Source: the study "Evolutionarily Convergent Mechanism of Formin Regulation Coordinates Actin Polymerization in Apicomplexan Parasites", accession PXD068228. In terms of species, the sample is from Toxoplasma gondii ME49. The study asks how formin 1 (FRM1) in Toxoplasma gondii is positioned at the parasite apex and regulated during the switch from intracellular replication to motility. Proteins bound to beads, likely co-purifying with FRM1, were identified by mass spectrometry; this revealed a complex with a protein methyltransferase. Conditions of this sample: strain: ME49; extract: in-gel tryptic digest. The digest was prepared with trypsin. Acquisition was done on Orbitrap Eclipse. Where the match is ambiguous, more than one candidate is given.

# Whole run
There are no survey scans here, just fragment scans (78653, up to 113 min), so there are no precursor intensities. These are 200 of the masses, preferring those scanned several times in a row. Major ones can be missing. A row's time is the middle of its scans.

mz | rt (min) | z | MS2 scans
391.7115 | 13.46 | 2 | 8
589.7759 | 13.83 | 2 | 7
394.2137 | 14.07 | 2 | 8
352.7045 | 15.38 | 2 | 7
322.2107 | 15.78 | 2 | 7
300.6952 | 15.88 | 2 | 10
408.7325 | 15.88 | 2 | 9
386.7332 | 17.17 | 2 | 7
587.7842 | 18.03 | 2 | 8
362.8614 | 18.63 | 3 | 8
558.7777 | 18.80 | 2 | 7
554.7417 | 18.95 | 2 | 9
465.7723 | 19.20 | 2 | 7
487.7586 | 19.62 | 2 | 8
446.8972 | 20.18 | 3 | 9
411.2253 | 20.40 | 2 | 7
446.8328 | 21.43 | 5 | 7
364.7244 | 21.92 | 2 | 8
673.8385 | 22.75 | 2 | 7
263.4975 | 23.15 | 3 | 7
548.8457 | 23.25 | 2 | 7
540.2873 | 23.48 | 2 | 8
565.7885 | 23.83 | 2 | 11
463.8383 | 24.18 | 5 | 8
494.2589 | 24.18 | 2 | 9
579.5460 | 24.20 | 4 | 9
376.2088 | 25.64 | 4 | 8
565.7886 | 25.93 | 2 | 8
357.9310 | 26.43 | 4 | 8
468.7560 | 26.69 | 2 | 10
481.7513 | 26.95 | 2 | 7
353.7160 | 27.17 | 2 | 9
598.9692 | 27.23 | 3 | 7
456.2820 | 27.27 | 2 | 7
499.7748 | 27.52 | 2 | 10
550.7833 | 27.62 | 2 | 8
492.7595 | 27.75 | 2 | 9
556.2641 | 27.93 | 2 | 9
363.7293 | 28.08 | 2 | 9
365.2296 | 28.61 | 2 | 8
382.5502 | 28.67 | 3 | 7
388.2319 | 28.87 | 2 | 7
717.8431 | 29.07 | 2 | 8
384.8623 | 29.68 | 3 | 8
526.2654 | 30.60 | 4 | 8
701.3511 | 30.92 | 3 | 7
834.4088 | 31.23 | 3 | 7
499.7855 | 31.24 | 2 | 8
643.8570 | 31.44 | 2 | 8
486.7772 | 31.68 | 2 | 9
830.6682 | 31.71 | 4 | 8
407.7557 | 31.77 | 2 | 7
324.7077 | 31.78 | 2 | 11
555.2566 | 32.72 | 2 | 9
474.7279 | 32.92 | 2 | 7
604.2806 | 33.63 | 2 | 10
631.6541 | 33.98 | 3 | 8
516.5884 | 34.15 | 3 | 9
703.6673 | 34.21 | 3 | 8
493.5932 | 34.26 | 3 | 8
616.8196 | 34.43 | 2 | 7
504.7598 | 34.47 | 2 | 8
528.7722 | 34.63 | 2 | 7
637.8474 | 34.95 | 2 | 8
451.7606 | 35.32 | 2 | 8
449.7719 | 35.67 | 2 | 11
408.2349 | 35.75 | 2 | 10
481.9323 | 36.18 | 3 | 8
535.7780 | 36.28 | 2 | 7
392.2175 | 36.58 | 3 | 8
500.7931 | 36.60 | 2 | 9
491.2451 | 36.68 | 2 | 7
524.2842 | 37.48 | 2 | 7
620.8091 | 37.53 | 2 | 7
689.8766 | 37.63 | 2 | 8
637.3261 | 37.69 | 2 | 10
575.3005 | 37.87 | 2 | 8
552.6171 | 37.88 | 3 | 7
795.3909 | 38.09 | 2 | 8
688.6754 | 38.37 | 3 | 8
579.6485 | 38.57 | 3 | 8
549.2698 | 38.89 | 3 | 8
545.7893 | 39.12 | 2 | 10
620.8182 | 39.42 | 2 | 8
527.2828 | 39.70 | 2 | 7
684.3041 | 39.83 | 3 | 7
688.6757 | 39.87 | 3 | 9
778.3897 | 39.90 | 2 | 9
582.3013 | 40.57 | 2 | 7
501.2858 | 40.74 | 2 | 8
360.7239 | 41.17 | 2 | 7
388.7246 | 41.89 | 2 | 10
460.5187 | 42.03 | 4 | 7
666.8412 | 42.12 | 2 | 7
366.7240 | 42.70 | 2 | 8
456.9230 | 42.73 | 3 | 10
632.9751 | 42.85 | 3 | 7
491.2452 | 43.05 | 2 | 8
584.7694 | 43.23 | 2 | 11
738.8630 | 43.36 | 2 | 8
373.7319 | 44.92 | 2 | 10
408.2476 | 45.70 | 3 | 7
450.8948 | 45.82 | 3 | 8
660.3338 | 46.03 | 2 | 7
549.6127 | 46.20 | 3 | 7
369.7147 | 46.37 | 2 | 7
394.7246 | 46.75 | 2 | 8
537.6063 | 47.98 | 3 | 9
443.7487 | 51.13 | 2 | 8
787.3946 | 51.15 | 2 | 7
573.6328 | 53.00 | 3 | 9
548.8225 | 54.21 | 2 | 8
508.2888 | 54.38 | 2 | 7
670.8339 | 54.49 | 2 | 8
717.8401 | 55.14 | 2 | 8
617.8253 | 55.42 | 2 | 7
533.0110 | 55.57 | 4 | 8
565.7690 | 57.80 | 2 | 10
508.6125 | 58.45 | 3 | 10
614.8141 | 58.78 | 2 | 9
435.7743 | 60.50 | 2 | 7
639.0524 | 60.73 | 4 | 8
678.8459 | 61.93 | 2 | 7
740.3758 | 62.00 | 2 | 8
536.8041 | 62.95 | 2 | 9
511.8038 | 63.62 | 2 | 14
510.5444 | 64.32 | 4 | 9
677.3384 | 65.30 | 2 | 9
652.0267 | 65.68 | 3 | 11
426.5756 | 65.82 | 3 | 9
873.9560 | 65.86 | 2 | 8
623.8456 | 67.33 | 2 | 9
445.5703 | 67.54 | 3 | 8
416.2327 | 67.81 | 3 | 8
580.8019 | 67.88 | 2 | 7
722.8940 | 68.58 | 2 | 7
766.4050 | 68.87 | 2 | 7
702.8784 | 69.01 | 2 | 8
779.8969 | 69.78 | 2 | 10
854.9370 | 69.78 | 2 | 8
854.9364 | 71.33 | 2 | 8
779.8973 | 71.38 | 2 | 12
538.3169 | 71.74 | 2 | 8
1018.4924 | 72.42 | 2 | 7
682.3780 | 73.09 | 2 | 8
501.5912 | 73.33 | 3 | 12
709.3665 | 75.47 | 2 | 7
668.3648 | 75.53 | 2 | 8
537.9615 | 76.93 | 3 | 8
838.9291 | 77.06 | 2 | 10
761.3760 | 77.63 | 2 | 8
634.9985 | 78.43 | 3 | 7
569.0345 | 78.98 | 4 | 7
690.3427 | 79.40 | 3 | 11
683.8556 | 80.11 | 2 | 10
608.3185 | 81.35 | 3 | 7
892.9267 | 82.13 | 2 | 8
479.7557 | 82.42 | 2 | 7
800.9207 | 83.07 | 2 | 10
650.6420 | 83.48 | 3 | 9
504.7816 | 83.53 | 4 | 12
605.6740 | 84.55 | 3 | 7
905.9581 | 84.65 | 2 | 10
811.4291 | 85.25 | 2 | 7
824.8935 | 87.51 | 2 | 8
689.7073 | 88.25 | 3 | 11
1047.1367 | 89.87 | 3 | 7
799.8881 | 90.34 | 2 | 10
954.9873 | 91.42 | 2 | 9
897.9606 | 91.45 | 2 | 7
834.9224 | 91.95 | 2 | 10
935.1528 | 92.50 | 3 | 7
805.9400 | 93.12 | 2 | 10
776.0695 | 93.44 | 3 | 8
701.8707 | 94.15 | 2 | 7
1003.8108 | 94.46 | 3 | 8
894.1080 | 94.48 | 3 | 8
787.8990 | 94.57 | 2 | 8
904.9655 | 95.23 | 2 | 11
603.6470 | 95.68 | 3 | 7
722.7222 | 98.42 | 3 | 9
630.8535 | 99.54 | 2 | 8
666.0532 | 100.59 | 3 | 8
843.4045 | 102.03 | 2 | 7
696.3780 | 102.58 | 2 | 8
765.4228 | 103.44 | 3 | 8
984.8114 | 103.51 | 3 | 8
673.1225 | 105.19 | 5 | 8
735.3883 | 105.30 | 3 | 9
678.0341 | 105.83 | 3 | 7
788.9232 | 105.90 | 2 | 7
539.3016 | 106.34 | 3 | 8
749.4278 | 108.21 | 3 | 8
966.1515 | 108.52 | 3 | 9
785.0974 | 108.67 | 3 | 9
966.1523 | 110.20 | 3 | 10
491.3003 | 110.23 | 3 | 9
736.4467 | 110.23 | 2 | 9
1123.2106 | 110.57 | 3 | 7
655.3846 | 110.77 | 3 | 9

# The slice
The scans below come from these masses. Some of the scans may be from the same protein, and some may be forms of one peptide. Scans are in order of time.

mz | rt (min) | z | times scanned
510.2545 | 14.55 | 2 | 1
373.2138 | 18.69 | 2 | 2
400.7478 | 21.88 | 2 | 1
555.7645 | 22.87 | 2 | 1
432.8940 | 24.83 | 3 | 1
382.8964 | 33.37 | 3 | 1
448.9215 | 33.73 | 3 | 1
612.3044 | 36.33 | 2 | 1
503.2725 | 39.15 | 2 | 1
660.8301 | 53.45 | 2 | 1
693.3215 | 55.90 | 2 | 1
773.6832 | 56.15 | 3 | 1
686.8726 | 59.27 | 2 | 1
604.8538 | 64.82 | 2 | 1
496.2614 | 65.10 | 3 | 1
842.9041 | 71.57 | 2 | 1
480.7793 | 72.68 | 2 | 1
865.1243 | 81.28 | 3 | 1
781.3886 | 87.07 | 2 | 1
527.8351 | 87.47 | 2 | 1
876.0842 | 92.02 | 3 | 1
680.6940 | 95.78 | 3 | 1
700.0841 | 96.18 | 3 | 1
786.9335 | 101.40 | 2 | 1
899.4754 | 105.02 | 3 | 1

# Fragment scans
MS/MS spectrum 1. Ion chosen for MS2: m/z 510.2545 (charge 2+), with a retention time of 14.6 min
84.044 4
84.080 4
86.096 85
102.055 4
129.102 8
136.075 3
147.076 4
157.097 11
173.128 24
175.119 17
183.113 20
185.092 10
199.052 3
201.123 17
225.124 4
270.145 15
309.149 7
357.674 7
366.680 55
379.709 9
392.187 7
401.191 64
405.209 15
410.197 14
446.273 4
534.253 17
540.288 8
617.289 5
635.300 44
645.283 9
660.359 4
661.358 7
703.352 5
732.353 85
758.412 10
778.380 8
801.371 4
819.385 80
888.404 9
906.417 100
Explained peaks:
y1 +R	175.119
y6	732.353
y6++	366.680
y7 +S	819.385
y7++	410.197
y8 +S	906.417
b2 +IS	201.123
y6-H2O++	357.674
y7-H2O	801.371
y7-H2O++	401.191
y8-H2O	888.404
b2-H2O	183.113
b3-H2O	270.145
a2	173.128
imm E-H2O	84.044
imm L/I	86.096
imm E	102.055
Matches: {"ISSEDAELR": "70%", "something unlisted": "30%"}
Protein: HECT-domain (Ubiquitin-transferase) domain-containing protein (TGME49_280660, S8GMU2), if the peptide is right

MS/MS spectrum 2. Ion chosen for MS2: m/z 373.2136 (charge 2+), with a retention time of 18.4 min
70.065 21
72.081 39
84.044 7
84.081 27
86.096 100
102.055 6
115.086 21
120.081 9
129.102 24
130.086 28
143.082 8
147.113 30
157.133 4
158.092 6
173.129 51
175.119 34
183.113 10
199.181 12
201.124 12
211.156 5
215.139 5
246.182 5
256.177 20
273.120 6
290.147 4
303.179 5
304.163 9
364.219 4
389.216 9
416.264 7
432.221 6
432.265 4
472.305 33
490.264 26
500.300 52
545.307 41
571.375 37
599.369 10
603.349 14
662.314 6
Explained peaks:
y1 +R	175.119
y4 +AEG	432.221
y5 +L	545.307
b2 +SL	201.124
y1-NH3	158.092
b2-H2O	183.113
a2	173.129
imm E-H2O	84.044
imm L/I	86.096
imm E	102.055
Matches: {"SLLAEGR": "50%", "something unlisted": "50%"}
Protein: HECT-domain (Ubiquitin-transferase) domain-containing protein (TGME49_280660, S8GMU2), if the peptide is right

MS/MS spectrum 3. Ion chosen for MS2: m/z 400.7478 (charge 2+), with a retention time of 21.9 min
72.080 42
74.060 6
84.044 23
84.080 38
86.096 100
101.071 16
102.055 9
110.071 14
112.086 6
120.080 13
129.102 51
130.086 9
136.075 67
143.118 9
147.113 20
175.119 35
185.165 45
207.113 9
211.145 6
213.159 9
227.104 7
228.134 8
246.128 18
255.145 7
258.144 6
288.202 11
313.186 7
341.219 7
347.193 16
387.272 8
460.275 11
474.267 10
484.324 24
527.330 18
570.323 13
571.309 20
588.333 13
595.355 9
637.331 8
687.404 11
Explained peaks:
y1 +K	147.113
y3 +AE	347.193
y4 +L	460.275
y5 +Q	588.333
y6 +V	687.404
b2 +LV	213.159
b3 +Q	341.219
y1-H2O	129.102
y1-NH3	130.086
y2-H2O	258.144
y5-H2O	570.323
y5-NH3	571.309
a2	185.165
int. VQ	228.134
int. QLA	313.186
imm V	72.080
imm E-H2O	84.044
imm K-NH3	84.080
imm L/I	86.096
imm Q	101.071
imm E	102.055
Matches: {"LVQLAEK": "99%"}
Protein: HECT-domain (Ubiquitin-transferase) domain-containing protein (TGME49_280660, S8GMU2)

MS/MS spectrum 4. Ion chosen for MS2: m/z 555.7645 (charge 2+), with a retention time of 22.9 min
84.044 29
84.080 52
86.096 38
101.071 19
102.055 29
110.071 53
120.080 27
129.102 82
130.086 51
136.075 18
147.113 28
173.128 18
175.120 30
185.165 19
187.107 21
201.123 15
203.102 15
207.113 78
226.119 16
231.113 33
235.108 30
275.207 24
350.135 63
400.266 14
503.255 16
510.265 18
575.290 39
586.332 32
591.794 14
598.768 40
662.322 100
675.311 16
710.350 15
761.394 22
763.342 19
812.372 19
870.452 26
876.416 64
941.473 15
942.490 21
Explained peaks:
y1 +R	175.120
y6	575.290
y7 +S	662.322
y8 +V	761.394
y9 +D	876.416
b2 +SF	235.108
b3 +D	350.135
a2	207.113
imm F	120.080
Matches: {"SFDVSGSAANR": "99%"}
Protein: HECT-domain (Ubiquitin-transferase) domain-containing protein (TGME49_280660, S8GMU2)

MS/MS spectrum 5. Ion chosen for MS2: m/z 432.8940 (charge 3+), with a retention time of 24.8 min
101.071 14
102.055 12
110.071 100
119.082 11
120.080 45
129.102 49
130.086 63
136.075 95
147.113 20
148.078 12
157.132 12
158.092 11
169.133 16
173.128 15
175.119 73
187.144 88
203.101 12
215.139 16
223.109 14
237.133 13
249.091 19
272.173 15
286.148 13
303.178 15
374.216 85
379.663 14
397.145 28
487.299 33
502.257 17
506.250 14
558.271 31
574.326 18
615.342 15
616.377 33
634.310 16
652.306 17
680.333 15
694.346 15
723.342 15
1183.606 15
Explained peaks:
y1 +R	175.119
y2 +Q	303.178
y3 +A	374.216
y4 +L	487.299
y5 +S	574.326
b6	652.306
b7 +A	723.342
y1-NH3	158.092
y2-NH3	286.148
imm Q	101.071
imm H	110.071
Matches: {"DGTHLQASLAQR": "99%"}
Protein: HECT-domain (Ubiquitin-transferase) domain-containing protein (TGME49_280660, S8GMU2)

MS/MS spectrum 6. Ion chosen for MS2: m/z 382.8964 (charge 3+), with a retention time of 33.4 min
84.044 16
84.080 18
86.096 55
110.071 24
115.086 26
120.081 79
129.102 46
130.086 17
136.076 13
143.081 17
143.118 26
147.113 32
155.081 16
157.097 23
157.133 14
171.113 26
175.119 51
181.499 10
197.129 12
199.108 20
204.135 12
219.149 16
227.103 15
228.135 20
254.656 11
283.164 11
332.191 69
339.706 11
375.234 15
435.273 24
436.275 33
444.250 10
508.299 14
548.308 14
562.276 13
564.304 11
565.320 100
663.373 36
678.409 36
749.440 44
Explained peaks:
y1 +R	175.119
y4 +PHV	508.299
y4++	254.656
y5 +G	565.320
y5++	283.164
y6 +L	678.409
y6++	339.706
y7 +A	749.440
b2 +AA	143.081
a2	115.086
int. AVG	228.135
imm L/I	86.096
imm H	110.071
Matches: {"AAVGVALGPHVR": "99%"}
Protein: HECT-domain (Ubiquitin-transferase) domain-containing protein (TGME49_280660, S8GMU2)

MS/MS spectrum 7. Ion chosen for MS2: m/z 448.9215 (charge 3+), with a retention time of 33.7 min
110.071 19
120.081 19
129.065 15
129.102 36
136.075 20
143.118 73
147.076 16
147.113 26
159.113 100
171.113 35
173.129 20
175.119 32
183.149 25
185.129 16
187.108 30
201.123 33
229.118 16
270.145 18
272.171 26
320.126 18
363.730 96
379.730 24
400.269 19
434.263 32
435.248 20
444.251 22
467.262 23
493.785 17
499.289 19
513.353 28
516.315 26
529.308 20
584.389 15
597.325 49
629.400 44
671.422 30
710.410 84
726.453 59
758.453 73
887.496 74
Explained peaks:
y1 +R	175.119
y2 +P	272.171
y3 +K	400.269
y4 +L	513.353
y5 +A	584.389
y6 +S	671.422
y7 +S	758.453
y7++	379.730
y8 +E	887.496
y8++	444.251
y9++ +V	493.785
y10++ +A	529.308
y8-H2O++	435.248
b3-H2O	270.145
a2	147.076
Matches: {"SSLAVESSALKPR": "99%"}
Protein: HECT-domain (Ubiquitin-transferase) domain-containing protein (TGME49_280660, S8GMU2)

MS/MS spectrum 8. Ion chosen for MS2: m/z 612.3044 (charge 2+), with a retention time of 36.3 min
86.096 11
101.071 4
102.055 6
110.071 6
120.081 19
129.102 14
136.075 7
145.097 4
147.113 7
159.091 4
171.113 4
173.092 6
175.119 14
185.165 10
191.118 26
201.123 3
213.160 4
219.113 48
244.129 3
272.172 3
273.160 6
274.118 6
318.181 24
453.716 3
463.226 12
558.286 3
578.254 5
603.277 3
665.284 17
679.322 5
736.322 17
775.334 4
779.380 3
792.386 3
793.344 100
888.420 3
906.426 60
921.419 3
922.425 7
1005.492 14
Explained peaks:
y1 +R	175.119
y4 +SNS	463.226
y5 +D	578.254
y6 +S	665.284
y7 +A	736.322
y8 +G	793.344
y9 +I	906.426
y9++	453.716
y10 +V	1005.492
b2 +AF	219.113
b3 +V	318.181
y8-H2O	775.334
y9-H2O	888.420
a2	191.118
int. IG	171.113
int. VI-CO	185.165
int. VI	213.160
imm L/I	86.096
imm F	120.081
Matches: {"AFVIGASDSNSR": "99%"}
Protein: HECT-domain (Ubiquitin-transferase) domain-containing protein (TGME49_280660, S8GMU2)

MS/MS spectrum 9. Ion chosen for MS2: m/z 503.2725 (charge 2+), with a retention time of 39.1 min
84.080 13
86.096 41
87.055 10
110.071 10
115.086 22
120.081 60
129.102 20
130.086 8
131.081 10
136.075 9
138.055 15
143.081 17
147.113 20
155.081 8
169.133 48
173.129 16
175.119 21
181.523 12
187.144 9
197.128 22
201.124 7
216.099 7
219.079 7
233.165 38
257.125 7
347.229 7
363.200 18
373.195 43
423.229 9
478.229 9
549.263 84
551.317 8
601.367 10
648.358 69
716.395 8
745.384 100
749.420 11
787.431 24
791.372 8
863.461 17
Explained peaks:
y1 +R	175.119
y3 +TS	363.200
y4 +D	478.229
y5 +A	549.263
y7 +PV	745.384
y7++	373.195
a2	233.165
int. PV-CO	169.133
int. PV	197.128
imm L/I	86.096
imm F	120.081
Matches: {"FLPVADTSR": "99%"}
Protein: HECT-domain (Ubiquitin-transferase) domain-containing protein (TGME49_280660, S8GMU2)

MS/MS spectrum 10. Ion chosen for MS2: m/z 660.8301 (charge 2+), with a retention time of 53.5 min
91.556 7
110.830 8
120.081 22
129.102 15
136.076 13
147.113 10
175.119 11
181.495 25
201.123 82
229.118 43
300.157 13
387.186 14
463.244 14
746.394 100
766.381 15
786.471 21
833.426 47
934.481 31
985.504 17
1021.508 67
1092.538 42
Explained peaks:
y1 +R	175.119
y7	746.394
y8 +S	833.426
y9 +T	934.481
y10 +S	1021.508
y11 +A	1092.538
b2 +DI	229.118
b3 +A	300.157
b4 +S	387.186
a2	201.123
imm F	120.081
Matches: {"DIASTSPAQAFGR": "99%"}
Protein: HECT-domain (Ubiquitin-transferase) domain-containing protein (TGME49_280660, S8GMU2)

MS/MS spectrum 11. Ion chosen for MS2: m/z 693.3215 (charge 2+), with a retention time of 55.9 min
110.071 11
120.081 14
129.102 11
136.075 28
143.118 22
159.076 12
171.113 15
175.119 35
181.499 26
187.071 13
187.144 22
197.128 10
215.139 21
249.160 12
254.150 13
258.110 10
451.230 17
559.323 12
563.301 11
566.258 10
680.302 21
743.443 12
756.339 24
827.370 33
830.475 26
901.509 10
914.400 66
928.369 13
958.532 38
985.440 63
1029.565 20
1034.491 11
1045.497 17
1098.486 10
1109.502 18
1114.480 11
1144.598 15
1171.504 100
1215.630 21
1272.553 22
Explained peaks:
y1 +R	175.119
y3 +FE	451.230
y4 +D	566.258
y5 +N	680.302
y6 +F	827.370
y7 +S	914.400
y8 +A	985.440
y9 +E	1114.480
y10 +G	1171.504
y11 +T	1272.553
b2 +LT	215.139
b2-H2O	197.128
b3-H2O	254.150
a2	187.144
int. TG	159.076
int. GE	187.071
int. GEA	258.110
imm F	120.081
Matches: {"LTGEASFNDFER": "99%"}
Protein: HECT-domain (Ubiquitin-transferase) domain-containing protein (TGME49_280660, S8GMU2)

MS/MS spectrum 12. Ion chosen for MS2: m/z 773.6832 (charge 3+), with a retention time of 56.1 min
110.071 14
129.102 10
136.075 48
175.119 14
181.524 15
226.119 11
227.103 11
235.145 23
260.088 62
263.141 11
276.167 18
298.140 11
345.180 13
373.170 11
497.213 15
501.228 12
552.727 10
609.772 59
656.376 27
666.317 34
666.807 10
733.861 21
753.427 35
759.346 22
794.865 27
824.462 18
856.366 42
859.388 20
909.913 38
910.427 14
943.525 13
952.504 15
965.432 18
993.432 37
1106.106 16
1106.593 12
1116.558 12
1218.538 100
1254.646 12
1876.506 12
Explained peaks:
y1 +R	175.119
y2 +T	276.167
y7	856.366
y8 +H	993.432
y8++	497.213
y10 +PQ	1218.538
y10++	609.772
y11++ +L	666.317
y13++ +AD	759.346
y14++ +A	794.865
y15++ +E	859.388
y16++ +T	909.913
b3 +SGD	260.088
b4 +L	373.170
b5 +Q	501.228
y9-NH3++	552.727
y17-NH3++	965.432
a4	345.180
int. PQ	226.119
imm H	110.071
Matches: {"SGDLQTEAADLPQHGC[Carbamidomethyl]FSETR": "99%"}
Protein: HECT-domain (Ubiquitin-transferase) domain-containing protein (TGME49_280660, S8GMU2)

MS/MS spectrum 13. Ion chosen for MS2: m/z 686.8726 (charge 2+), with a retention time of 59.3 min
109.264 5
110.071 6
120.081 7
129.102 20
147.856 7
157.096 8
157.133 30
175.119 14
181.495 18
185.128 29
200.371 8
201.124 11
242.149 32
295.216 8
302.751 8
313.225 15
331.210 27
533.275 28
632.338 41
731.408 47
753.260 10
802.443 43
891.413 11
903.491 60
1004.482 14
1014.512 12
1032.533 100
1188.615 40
Explained peaks:
y1 +R	175.119
y3 +GV	331.210
y5 +SD	533.275
y6 +V	632.338
y7 +V	731.408
y8 +A	802.443
y9 +T	903.491
y10 +E	1032.533
y12 +GV	1188.615
b2 +AL	185.128
b3 +G	242.149
y10-H2O	1014.512
a2	157.133
int. GV-CO	129.102
int. GV	157.096
Matches: {"ALGVETAVVSDGVR": "99%"}
Protein: HECT-domain (Ubiquitin-transferase) domain-containing protein (TGME49_280660, S8GMU2)

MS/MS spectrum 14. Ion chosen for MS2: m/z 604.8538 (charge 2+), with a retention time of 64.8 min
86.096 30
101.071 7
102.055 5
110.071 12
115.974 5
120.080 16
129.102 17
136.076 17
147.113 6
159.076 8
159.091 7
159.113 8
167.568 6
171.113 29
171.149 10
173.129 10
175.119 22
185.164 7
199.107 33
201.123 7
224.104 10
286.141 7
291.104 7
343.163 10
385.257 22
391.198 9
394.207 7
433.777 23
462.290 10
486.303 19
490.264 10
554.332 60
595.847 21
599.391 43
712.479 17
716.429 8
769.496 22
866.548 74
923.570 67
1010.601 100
Explained peaks:
y1 +R	175.119
y3 +PL	385.257
y4 +T	486.303
y5 +L	599.391
y6 +L	712.479
y7 +G	769.496
y8 +P	866.548
y8++	433.777
y9 +G	923.570
y9++	462.290
y10 +S	1010.601
y11++ +P	554.332
b2 +TP	199.107
b3 +S	286.141
b4 +G	343.163
a2	171.113
precursor-H2O++	595.847
imm L/I	86.096
Matches: {"TPSGPGLLTPLR": "99%"}
Protein: HECT-domain (Ubiquitin-transferase) domain-containing protein (TGME49_280660, S8GMU2)

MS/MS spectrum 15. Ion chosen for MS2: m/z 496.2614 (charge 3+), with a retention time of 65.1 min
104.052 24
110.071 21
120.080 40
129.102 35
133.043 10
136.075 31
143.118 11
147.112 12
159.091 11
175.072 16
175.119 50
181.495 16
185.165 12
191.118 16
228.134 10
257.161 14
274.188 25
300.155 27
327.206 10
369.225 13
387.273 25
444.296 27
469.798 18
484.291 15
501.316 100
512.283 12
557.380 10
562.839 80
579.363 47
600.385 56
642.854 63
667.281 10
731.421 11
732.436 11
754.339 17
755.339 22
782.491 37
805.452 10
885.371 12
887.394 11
Explained peaks:
y1 +R	175.119
y2 +V	274.188
y3 +L	387.273
y4 +G	444.296
y5 +L	557.380
y7 +PQ	782.491
y8++ +R	469.798
y9++ +W	562.839
y10++ +C[Carbamidomethyl]	642.854
y2-NH3	257.161
a2	175.072
imm C(cam)	133.043
imm W	159.091
Matches: {"DSC[Carbamidomethyl]WRPQLGLVR": "90%"}
Protein: HECT-domain (Ubiquitin-transferase) domain-containing protein (TGME49_280660, S8GMU2)

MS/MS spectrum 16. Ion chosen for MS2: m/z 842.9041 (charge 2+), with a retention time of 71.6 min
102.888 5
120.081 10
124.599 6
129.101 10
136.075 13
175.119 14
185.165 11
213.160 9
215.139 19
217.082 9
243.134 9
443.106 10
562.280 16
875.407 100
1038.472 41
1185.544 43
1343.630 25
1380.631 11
Explained peaks:
y1 +R	175.119
y5	562.280
y8 +PTD	875.407
y9 +Y	1038.472
y10 +F	1185.544
b2 +VL	213.160
a2	185.165
int. LE-CO	215.139
int. ES	217.082
int. LE	243.134
imm F	120.081
imm Y	136.075
Matches: {"VLESAFYPTDC[Carbamidomethyl]GGLR": "99%"}
Protein: HECT-domain (Ubiquitin-transferase) domain-containing protein (TGME49_280660, S8GMU2)

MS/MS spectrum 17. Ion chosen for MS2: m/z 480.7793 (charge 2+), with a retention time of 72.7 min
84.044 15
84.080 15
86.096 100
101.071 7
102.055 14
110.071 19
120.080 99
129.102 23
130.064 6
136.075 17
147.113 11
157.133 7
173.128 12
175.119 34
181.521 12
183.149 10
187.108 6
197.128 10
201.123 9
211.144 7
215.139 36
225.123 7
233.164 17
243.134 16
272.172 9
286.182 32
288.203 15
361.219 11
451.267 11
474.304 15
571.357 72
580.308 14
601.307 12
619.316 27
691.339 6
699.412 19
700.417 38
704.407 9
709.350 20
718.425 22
Explained peaks:
y1 +R	175.119
y3 +VS	361.219
y4 +L	474.304
y5 +P	571.357
y5++	286.182
y6 +F	718.425
b2 +EL	243.134
b6	699.412
y6-H2O	700.417
b2-H2O	225.123
a1	102.055
a2	215.139
int. PL-CO	183.149
int. VS	187.108
int. PL	211.144
imm E-H2O	84.044
imm L/I	86.096
imm F	120.080
Matches: {"ELFPLVSR": "99%"}
Protein: HECT-domain (Ubiquitin-transferase) domain-containing protein (TGME49_280660, S8GMU2)

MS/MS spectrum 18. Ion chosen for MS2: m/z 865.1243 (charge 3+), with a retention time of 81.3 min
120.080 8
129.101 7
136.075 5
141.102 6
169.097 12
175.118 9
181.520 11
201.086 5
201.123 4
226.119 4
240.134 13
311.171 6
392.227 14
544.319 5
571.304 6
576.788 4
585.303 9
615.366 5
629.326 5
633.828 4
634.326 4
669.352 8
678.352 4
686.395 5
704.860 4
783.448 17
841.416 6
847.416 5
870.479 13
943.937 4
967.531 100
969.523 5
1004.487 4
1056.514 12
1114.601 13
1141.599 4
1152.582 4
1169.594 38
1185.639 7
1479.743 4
Explained peaks:
y1 +R	175.118
y5	544.319
y6 +A	615.366
y7 +A	686.395
y8 +P	783.448
y8++	392.227
y9 +S	870.479
y10 +P	967.531
y11 +F	1114.601
y12 +A	1185.639
b2 +AE	201.086
b6	678.352
b7 +Y	841.416
b9 +TN	1056.514
b10 +L	1169.594
b10++	585.303
b11++ +P	633.828
b12++ +A	669.352
b13++ +A	704.860
b14 +A	1479.743
b10-NH3	1152.582
b10-NH3++	576.788
a10	1141.599
int. PA-CO	141.102
int. PA	169.097
int. PAA	240.134
int. PAAA	311.171
imm F	120.080
imm Y	136.075
b11++ isotope	634.326
Matches: {"AEVLQHYTNLPAAAFPSPAAGQALR": "99%"}
Protein: HECT-domain (Ubiquitin-transferase) domain-containing protein (TGME49_280660, S8GMU2)

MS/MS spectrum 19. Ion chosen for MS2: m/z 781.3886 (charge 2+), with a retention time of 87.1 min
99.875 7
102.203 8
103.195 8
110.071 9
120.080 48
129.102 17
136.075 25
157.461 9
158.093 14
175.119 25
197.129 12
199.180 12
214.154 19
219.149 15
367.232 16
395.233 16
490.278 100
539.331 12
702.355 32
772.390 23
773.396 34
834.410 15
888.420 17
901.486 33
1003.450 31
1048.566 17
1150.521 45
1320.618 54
Explained peaks:
y1 +R	175.119
y4 +PAF	490.278
y6 +PD	702.355
y7 +A	773.396
y8 +D	888.420
y9 +D	1003.450
y10 +F	1150.521
y12 +GL	1320.618
y1-NH3	158.093
b4-NH3	395.233
a2	214.154
precursor-H2O++	772.390
imm F	120.080
Matches: {"QLGLFDDAPDPAFR": "99%"}
Protein: HECT-domain (Ubiquitin-transferase) domain-containing protein (TGME49_280660, S8GMU2)

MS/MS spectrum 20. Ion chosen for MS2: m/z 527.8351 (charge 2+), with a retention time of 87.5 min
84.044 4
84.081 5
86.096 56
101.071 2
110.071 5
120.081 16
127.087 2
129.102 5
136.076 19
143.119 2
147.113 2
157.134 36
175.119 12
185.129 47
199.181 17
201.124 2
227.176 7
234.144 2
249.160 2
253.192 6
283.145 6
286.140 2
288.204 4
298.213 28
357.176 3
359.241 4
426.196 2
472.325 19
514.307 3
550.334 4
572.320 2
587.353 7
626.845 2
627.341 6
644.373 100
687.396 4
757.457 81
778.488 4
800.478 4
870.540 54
Explained peaks:
y1 +R	175.119
y2 +L	288.204
y3 +A	359.241
y4 +L	472.325
y5 +D	587.353
y6 +G	644.373
y7 +L	757.457
y8 +L	870.540
b2 +AL	185.129
b3 +L	298.213
y6-NH3	627.341
a2	157.134
int. LL-CO	199.181
int. LL	227.176
int. LGD	286.140
int. GDLA	357.176
imm L/I	86.096
Matches: {"ALLLGDLALR": "99%"}
Protein: HECT-domain (Ubiquitin-transferase) domain-containing protein (TGME49_280660, S8GMU2)

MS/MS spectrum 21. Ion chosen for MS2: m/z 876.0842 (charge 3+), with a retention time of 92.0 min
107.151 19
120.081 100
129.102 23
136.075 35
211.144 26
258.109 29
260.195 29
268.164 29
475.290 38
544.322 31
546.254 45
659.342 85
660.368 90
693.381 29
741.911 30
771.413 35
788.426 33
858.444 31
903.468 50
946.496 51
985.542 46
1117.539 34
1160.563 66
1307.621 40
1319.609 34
Explained peaks:
y2 +LK	260.195
y4 +SQ	475.290
y7 +GGA	660.368
y8 +Q	788.426
y10 +AS	946.496
y12 +GN	1117.539
y14 +SD	1319.609
b2 +LP	211.144
b5 +VAY	544.322
b6 +D	659.342
b8 +PF	903.468
b10 +QE	1160.563
b11 +F	1307.621
y1-H2O	129.102
y8-NH3	771.413
y9-NH3	858.444
int. QE	258.109
int. PVA	268.164
int. PVAYD	546.254
imm F	120.081
imm Y	136.075
Matches: {"LPVAYDPFQEFSDGNASQGGASQLK": "99%"}
Protein: HECT-domain (Ubiquitin-transferase) domain-containing protein (TGME49_280660, S8GMU2)

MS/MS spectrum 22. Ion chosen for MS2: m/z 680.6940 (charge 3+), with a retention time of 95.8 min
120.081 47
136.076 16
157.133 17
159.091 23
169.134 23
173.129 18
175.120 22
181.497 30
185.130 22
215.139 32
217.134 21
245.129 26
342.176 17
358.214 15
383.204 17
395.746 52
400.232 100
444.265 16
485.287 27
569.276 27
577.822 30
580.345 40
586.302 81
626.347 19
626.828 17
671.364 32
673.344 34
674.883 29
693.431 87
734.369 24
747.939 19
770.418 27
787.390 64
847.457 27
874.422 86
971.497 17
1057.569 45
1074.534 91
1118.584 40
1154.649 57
Explained peaks:
y1 +R	175.120
y4 +PGA	400.232
y5 +W	586.302
y6 +S	673.344
y7 +N	787.390
y8 +S	874.422
y10 +SL	1074.534
b2 +LA	185.130
b8	770.418
y4-NH3	383.204
y5-NH3	569.276
y12-H2O++	626.828
a2	157.133
int. PF-CO	217.134
int. PF	245.129
int. LGGN	342.176
int. PFL	358.214
imm F	120.081
imm W	159.091
Matches: {"LAPFLGGNPVSLSNSWPGAR": "90%"}
Protein: HECT-domain (Ubiquitin-transferase) domain-containing protein (TGME49_280660, S8GMU2)

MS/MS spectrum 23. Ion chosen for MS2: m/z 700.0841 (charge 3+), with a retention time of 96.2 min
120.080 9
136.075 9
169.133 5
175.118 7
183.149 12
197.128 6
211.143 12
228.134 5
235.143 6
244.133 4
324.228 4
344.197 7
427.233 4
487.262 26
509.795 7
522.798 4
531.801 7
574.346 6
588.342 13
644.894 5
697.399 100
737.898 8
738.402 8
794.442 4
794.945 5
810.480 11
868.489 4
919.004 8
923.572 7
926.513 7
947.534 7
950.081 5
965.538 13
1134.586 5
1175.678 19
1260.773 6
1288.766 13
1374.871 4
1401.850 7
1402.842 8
Explained peaks:
y1 +R	175.118
y5	487.262
y5++	244.133
y7 +PL	697.399
y8 +L	810.480
y9 +L	923.572
b9	965.538
b10++ +P	531.801
b11 +L	1175.678
b11++	588.342
b12 +L	1288.766
b12++	644.894
b13 +L	1401.850
b9-H2O	947.534
b10-H2O++	522.798
a3	228.134
a12	1260.773
int. PL-CO	183.149
int. PL	211.143
int. PLL	324.228
b13 isotope	1402.842
Matches: {"TGPEIRPLTPLLLPLPGSAR": "90%"}
Protein: HECT-domain (Ubiquitin-transferase) domain-containing protein (TGME49_280660, S8GMU2)

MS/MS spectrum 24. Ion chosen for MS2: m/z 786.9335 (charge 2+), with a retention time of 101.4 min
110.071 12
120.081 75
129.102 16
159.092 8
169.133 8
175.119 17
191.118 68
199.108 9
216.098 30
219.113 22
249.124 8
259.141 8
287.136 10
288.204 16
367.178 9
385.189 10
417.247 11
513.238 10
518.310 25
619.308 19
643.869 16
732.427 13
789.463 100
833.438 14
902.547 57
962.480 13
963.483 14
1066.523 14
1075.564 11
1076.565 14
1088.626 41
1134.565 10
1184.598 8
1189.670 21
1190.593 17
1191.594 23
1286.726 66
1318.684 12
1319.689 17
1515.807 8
Explained peaks:
y1 +R	175.119
y4 +PFV	518.310
y7 +GTL	789.463
y8 +L	902.547
y9 +W	1088.626
y10 +T	1189.670
y11 +P	1286.726
y11++	643.869
b3 +TGG	216.098
b4 +A	287.136
a4	259.141
int. PT	199.108
int. PTW-H2O	367.178
int. PTW	385.189
imm F	120.081
imm W	159.092
Matches: {"TGGAPTWLGTLPFVR": "99%"}
Protein: HECT-domain (Ubiquitin-transferase) domain-containing protein (TGME49_280660, S8GMU2)
Another precursor seems to contribute: AFEEADIVHSEGEVNPVKDLETISDELR, charge 4, m/z 786.14; its peaks: b2 219.113, y2 288.204, y3 417.247, y5 619.308, y7 833.438, y8 962.480, y9 1075.564, y10 1190.593, y11 1318.684

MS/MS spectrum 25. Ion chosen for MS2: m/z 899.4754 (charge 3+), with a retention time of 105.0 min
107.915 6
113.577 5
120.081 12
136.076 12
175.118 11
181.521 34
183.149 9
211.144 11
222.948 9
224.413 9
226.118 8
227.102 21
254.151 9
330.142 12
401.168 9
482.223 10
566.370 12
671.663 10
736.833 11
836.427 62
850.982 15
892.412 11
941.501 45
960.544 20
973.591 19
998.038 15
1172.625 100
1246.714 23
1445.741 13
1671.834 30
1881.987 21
Explained peaks:
y7	960.544
y9 +PD	1172.625
y12 +SSV	1445.741
y14 +PE	1671.834
y14++	836.427
y16 +PL	1881.987
y16++	941.501
y17++ +L	998.038
b3 +NSQ	330.142
int. LP-CO	183.149
int. LP	211.144
int. PE	227.102
int. PESS	401.168
imm F	120.081
Matches: {"NSQTASLLPLPESSVPDWNLFRPK": "90%"}
Protein: HECT-domain (Ubiquitin-transferase) domain-containing protein (TGME49_280660, S8GMU2)

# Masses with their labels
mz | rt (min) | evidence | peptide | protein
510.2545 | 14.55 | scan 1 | ISSEDAELR (uncertain) | HECT-domain (Ubiquitin-transferase) domain-containing protein (S8GMU2), if the peptide is right
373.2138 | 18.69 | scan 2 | SLLAEGR (only a guess) | HECT-domain (Ubiquitin-transferase) domain-containing protein (S8GMU2), if the peptide is right
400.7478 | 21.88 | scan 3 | LVQLAEK | HECT-domain (Ubiquitin-transferase) domain-containing protein (S8GMU2)
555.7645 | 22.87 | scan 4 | SFDVSGSAANR | HECT-domain (Ubiquitin-transferase) domain-containing protein (S8GMU2)
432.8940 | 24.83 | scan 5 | DGTHLQASLAQR | HECT-domain (Ubiquitin-transferase) domain-containing protein (S8GMU2)
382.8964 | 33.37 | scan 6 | AAVGVALGPHVR | HECT-domain (Ubiquitin-transferase) domain-containing protein (S8GMU2)
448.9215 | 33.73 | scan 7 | SSLAVESSALKPR | HECT-domain (Ubiquitin-transferase) domain-containing protein (S8GMU2)
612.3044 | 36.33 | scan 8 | AFVIGASDSNSR | HECT-domain (Ubiquitin-transferase) domain-containing protein (S8GMU2)
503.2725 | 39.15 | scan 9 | FLPVADTSR | HECT-domain (Ubiquitin-transferase) domain-containing protein (S8GMU2)
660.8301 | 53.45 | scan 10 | DIASTSPAQAFGR | HECT-domain (Ubiquitin-transferase) domain-containing protein (S8GMU2)
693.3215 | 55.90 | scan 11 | LTGEASFNDFER | HECT-domain (Ubiquitin-transferase) domain-containing protein (S8GMU2)
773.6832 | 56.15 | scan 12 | SGDLQTEAADLPQHGC[Carbamidomethyl]FSETR | HECT-domain (Ubiquitin-transferase) domain-containing protein (S8GMU2)
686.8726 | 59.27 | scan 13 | ALGVETAVVSDGVR | HECT-domain (Ubiquitin-transferase) domain-containing protein (S8GMU2)
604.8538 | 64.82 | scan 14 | TPSGPGLLTPLR | HECT-domain (Ubiquitin-transferase) domain-containing protein (S8GMU2)
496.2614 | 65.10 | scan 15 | DSC[Carbamidomethyl]WRPQLGLVR | HECT-domain (Ubiquitin-transferase) domain-containing protein (S8GMU2)
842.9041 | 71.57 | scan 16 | VLESAFYPTDC[Carbamidomethyl]GGLR | HECT-domain (Ubiquitin-transferase) domain-containing protein (S8GMU2)
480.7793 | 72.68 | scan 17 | ELFPLVSR | HECT-domain (Ubiquitin-transferase) domain-containing protein (S8GMU2)
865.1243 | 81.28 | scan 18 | AEVLQHYTNLPAAAFPSPAAGQALR | HECT-domain (Ubiquitin-transferase) domain-containing protein (S8GMU2)
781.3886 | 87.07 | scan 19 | QLGLFDDAPDPAFR | HECT-domain (Ubiquitin-transferase) domain-containing protein (S8GMU2)
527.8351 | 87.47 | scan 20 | ALLLGDLALR | HECT-domain (Ubiquitin-transferase) domain-containing protein (S8GMU2)
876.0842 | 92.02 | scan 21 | LPVAYDPFQEFSDGNASQGGASQLK | HECT-domain (Ubiquitin-transferase) domain-containing protein (S8GMU2)
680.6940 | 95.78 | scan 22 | LAPFLGGNPVSLSNSWPGAR | HECT-domain (Ubiquitin-transferase) domain-containing protein (S8GMU2)
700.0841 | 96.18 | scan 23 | TGPEIRPLTPLLLPLPGSAR | HECT-domain (Ubiquitin-transferase) domain-containing protein (S8GMU2)
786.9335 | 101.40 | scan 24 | TGGAPTWLGTLPFVR | HECT-domain (Ubiquitin-transferase) domain-containing protein (S8GMU2)
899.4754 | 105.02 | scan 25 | NSQTASLLPLPESSVPDWNLFRPK | HECT-domain (Ubiquitin-transferase) domain-containing protein (S8GMU2)

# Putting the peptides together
- Scans 3, 4, 5, 6, 7, 8, 9, 10, 11, 12, 13, 14, 15, 16, 17, 18, 19, 20, 21, 22, 23, 24 and 25: 23 peptides of HECT-domain (Ubiquitin-transferase) domain-containing protein (TGME49_280660, S8GMU2). These scans cover residues 5391-5412, 5618-5629, 6209-6223, 6992-7001, 7254-7265, 7300-7312, 7524-7544, 8015-8023, 8180-8191, 8658-8671, 9105-9116, 9142-9154, 9239-9262, 9442-9455, 9472-9483, 9666-9685, 10086-10097, 10930-10954, 11198-11208, 11346-11370, 12276-12283 and 15391-15410 of its 17226 residues. Scans 1 and 2 may belong here too.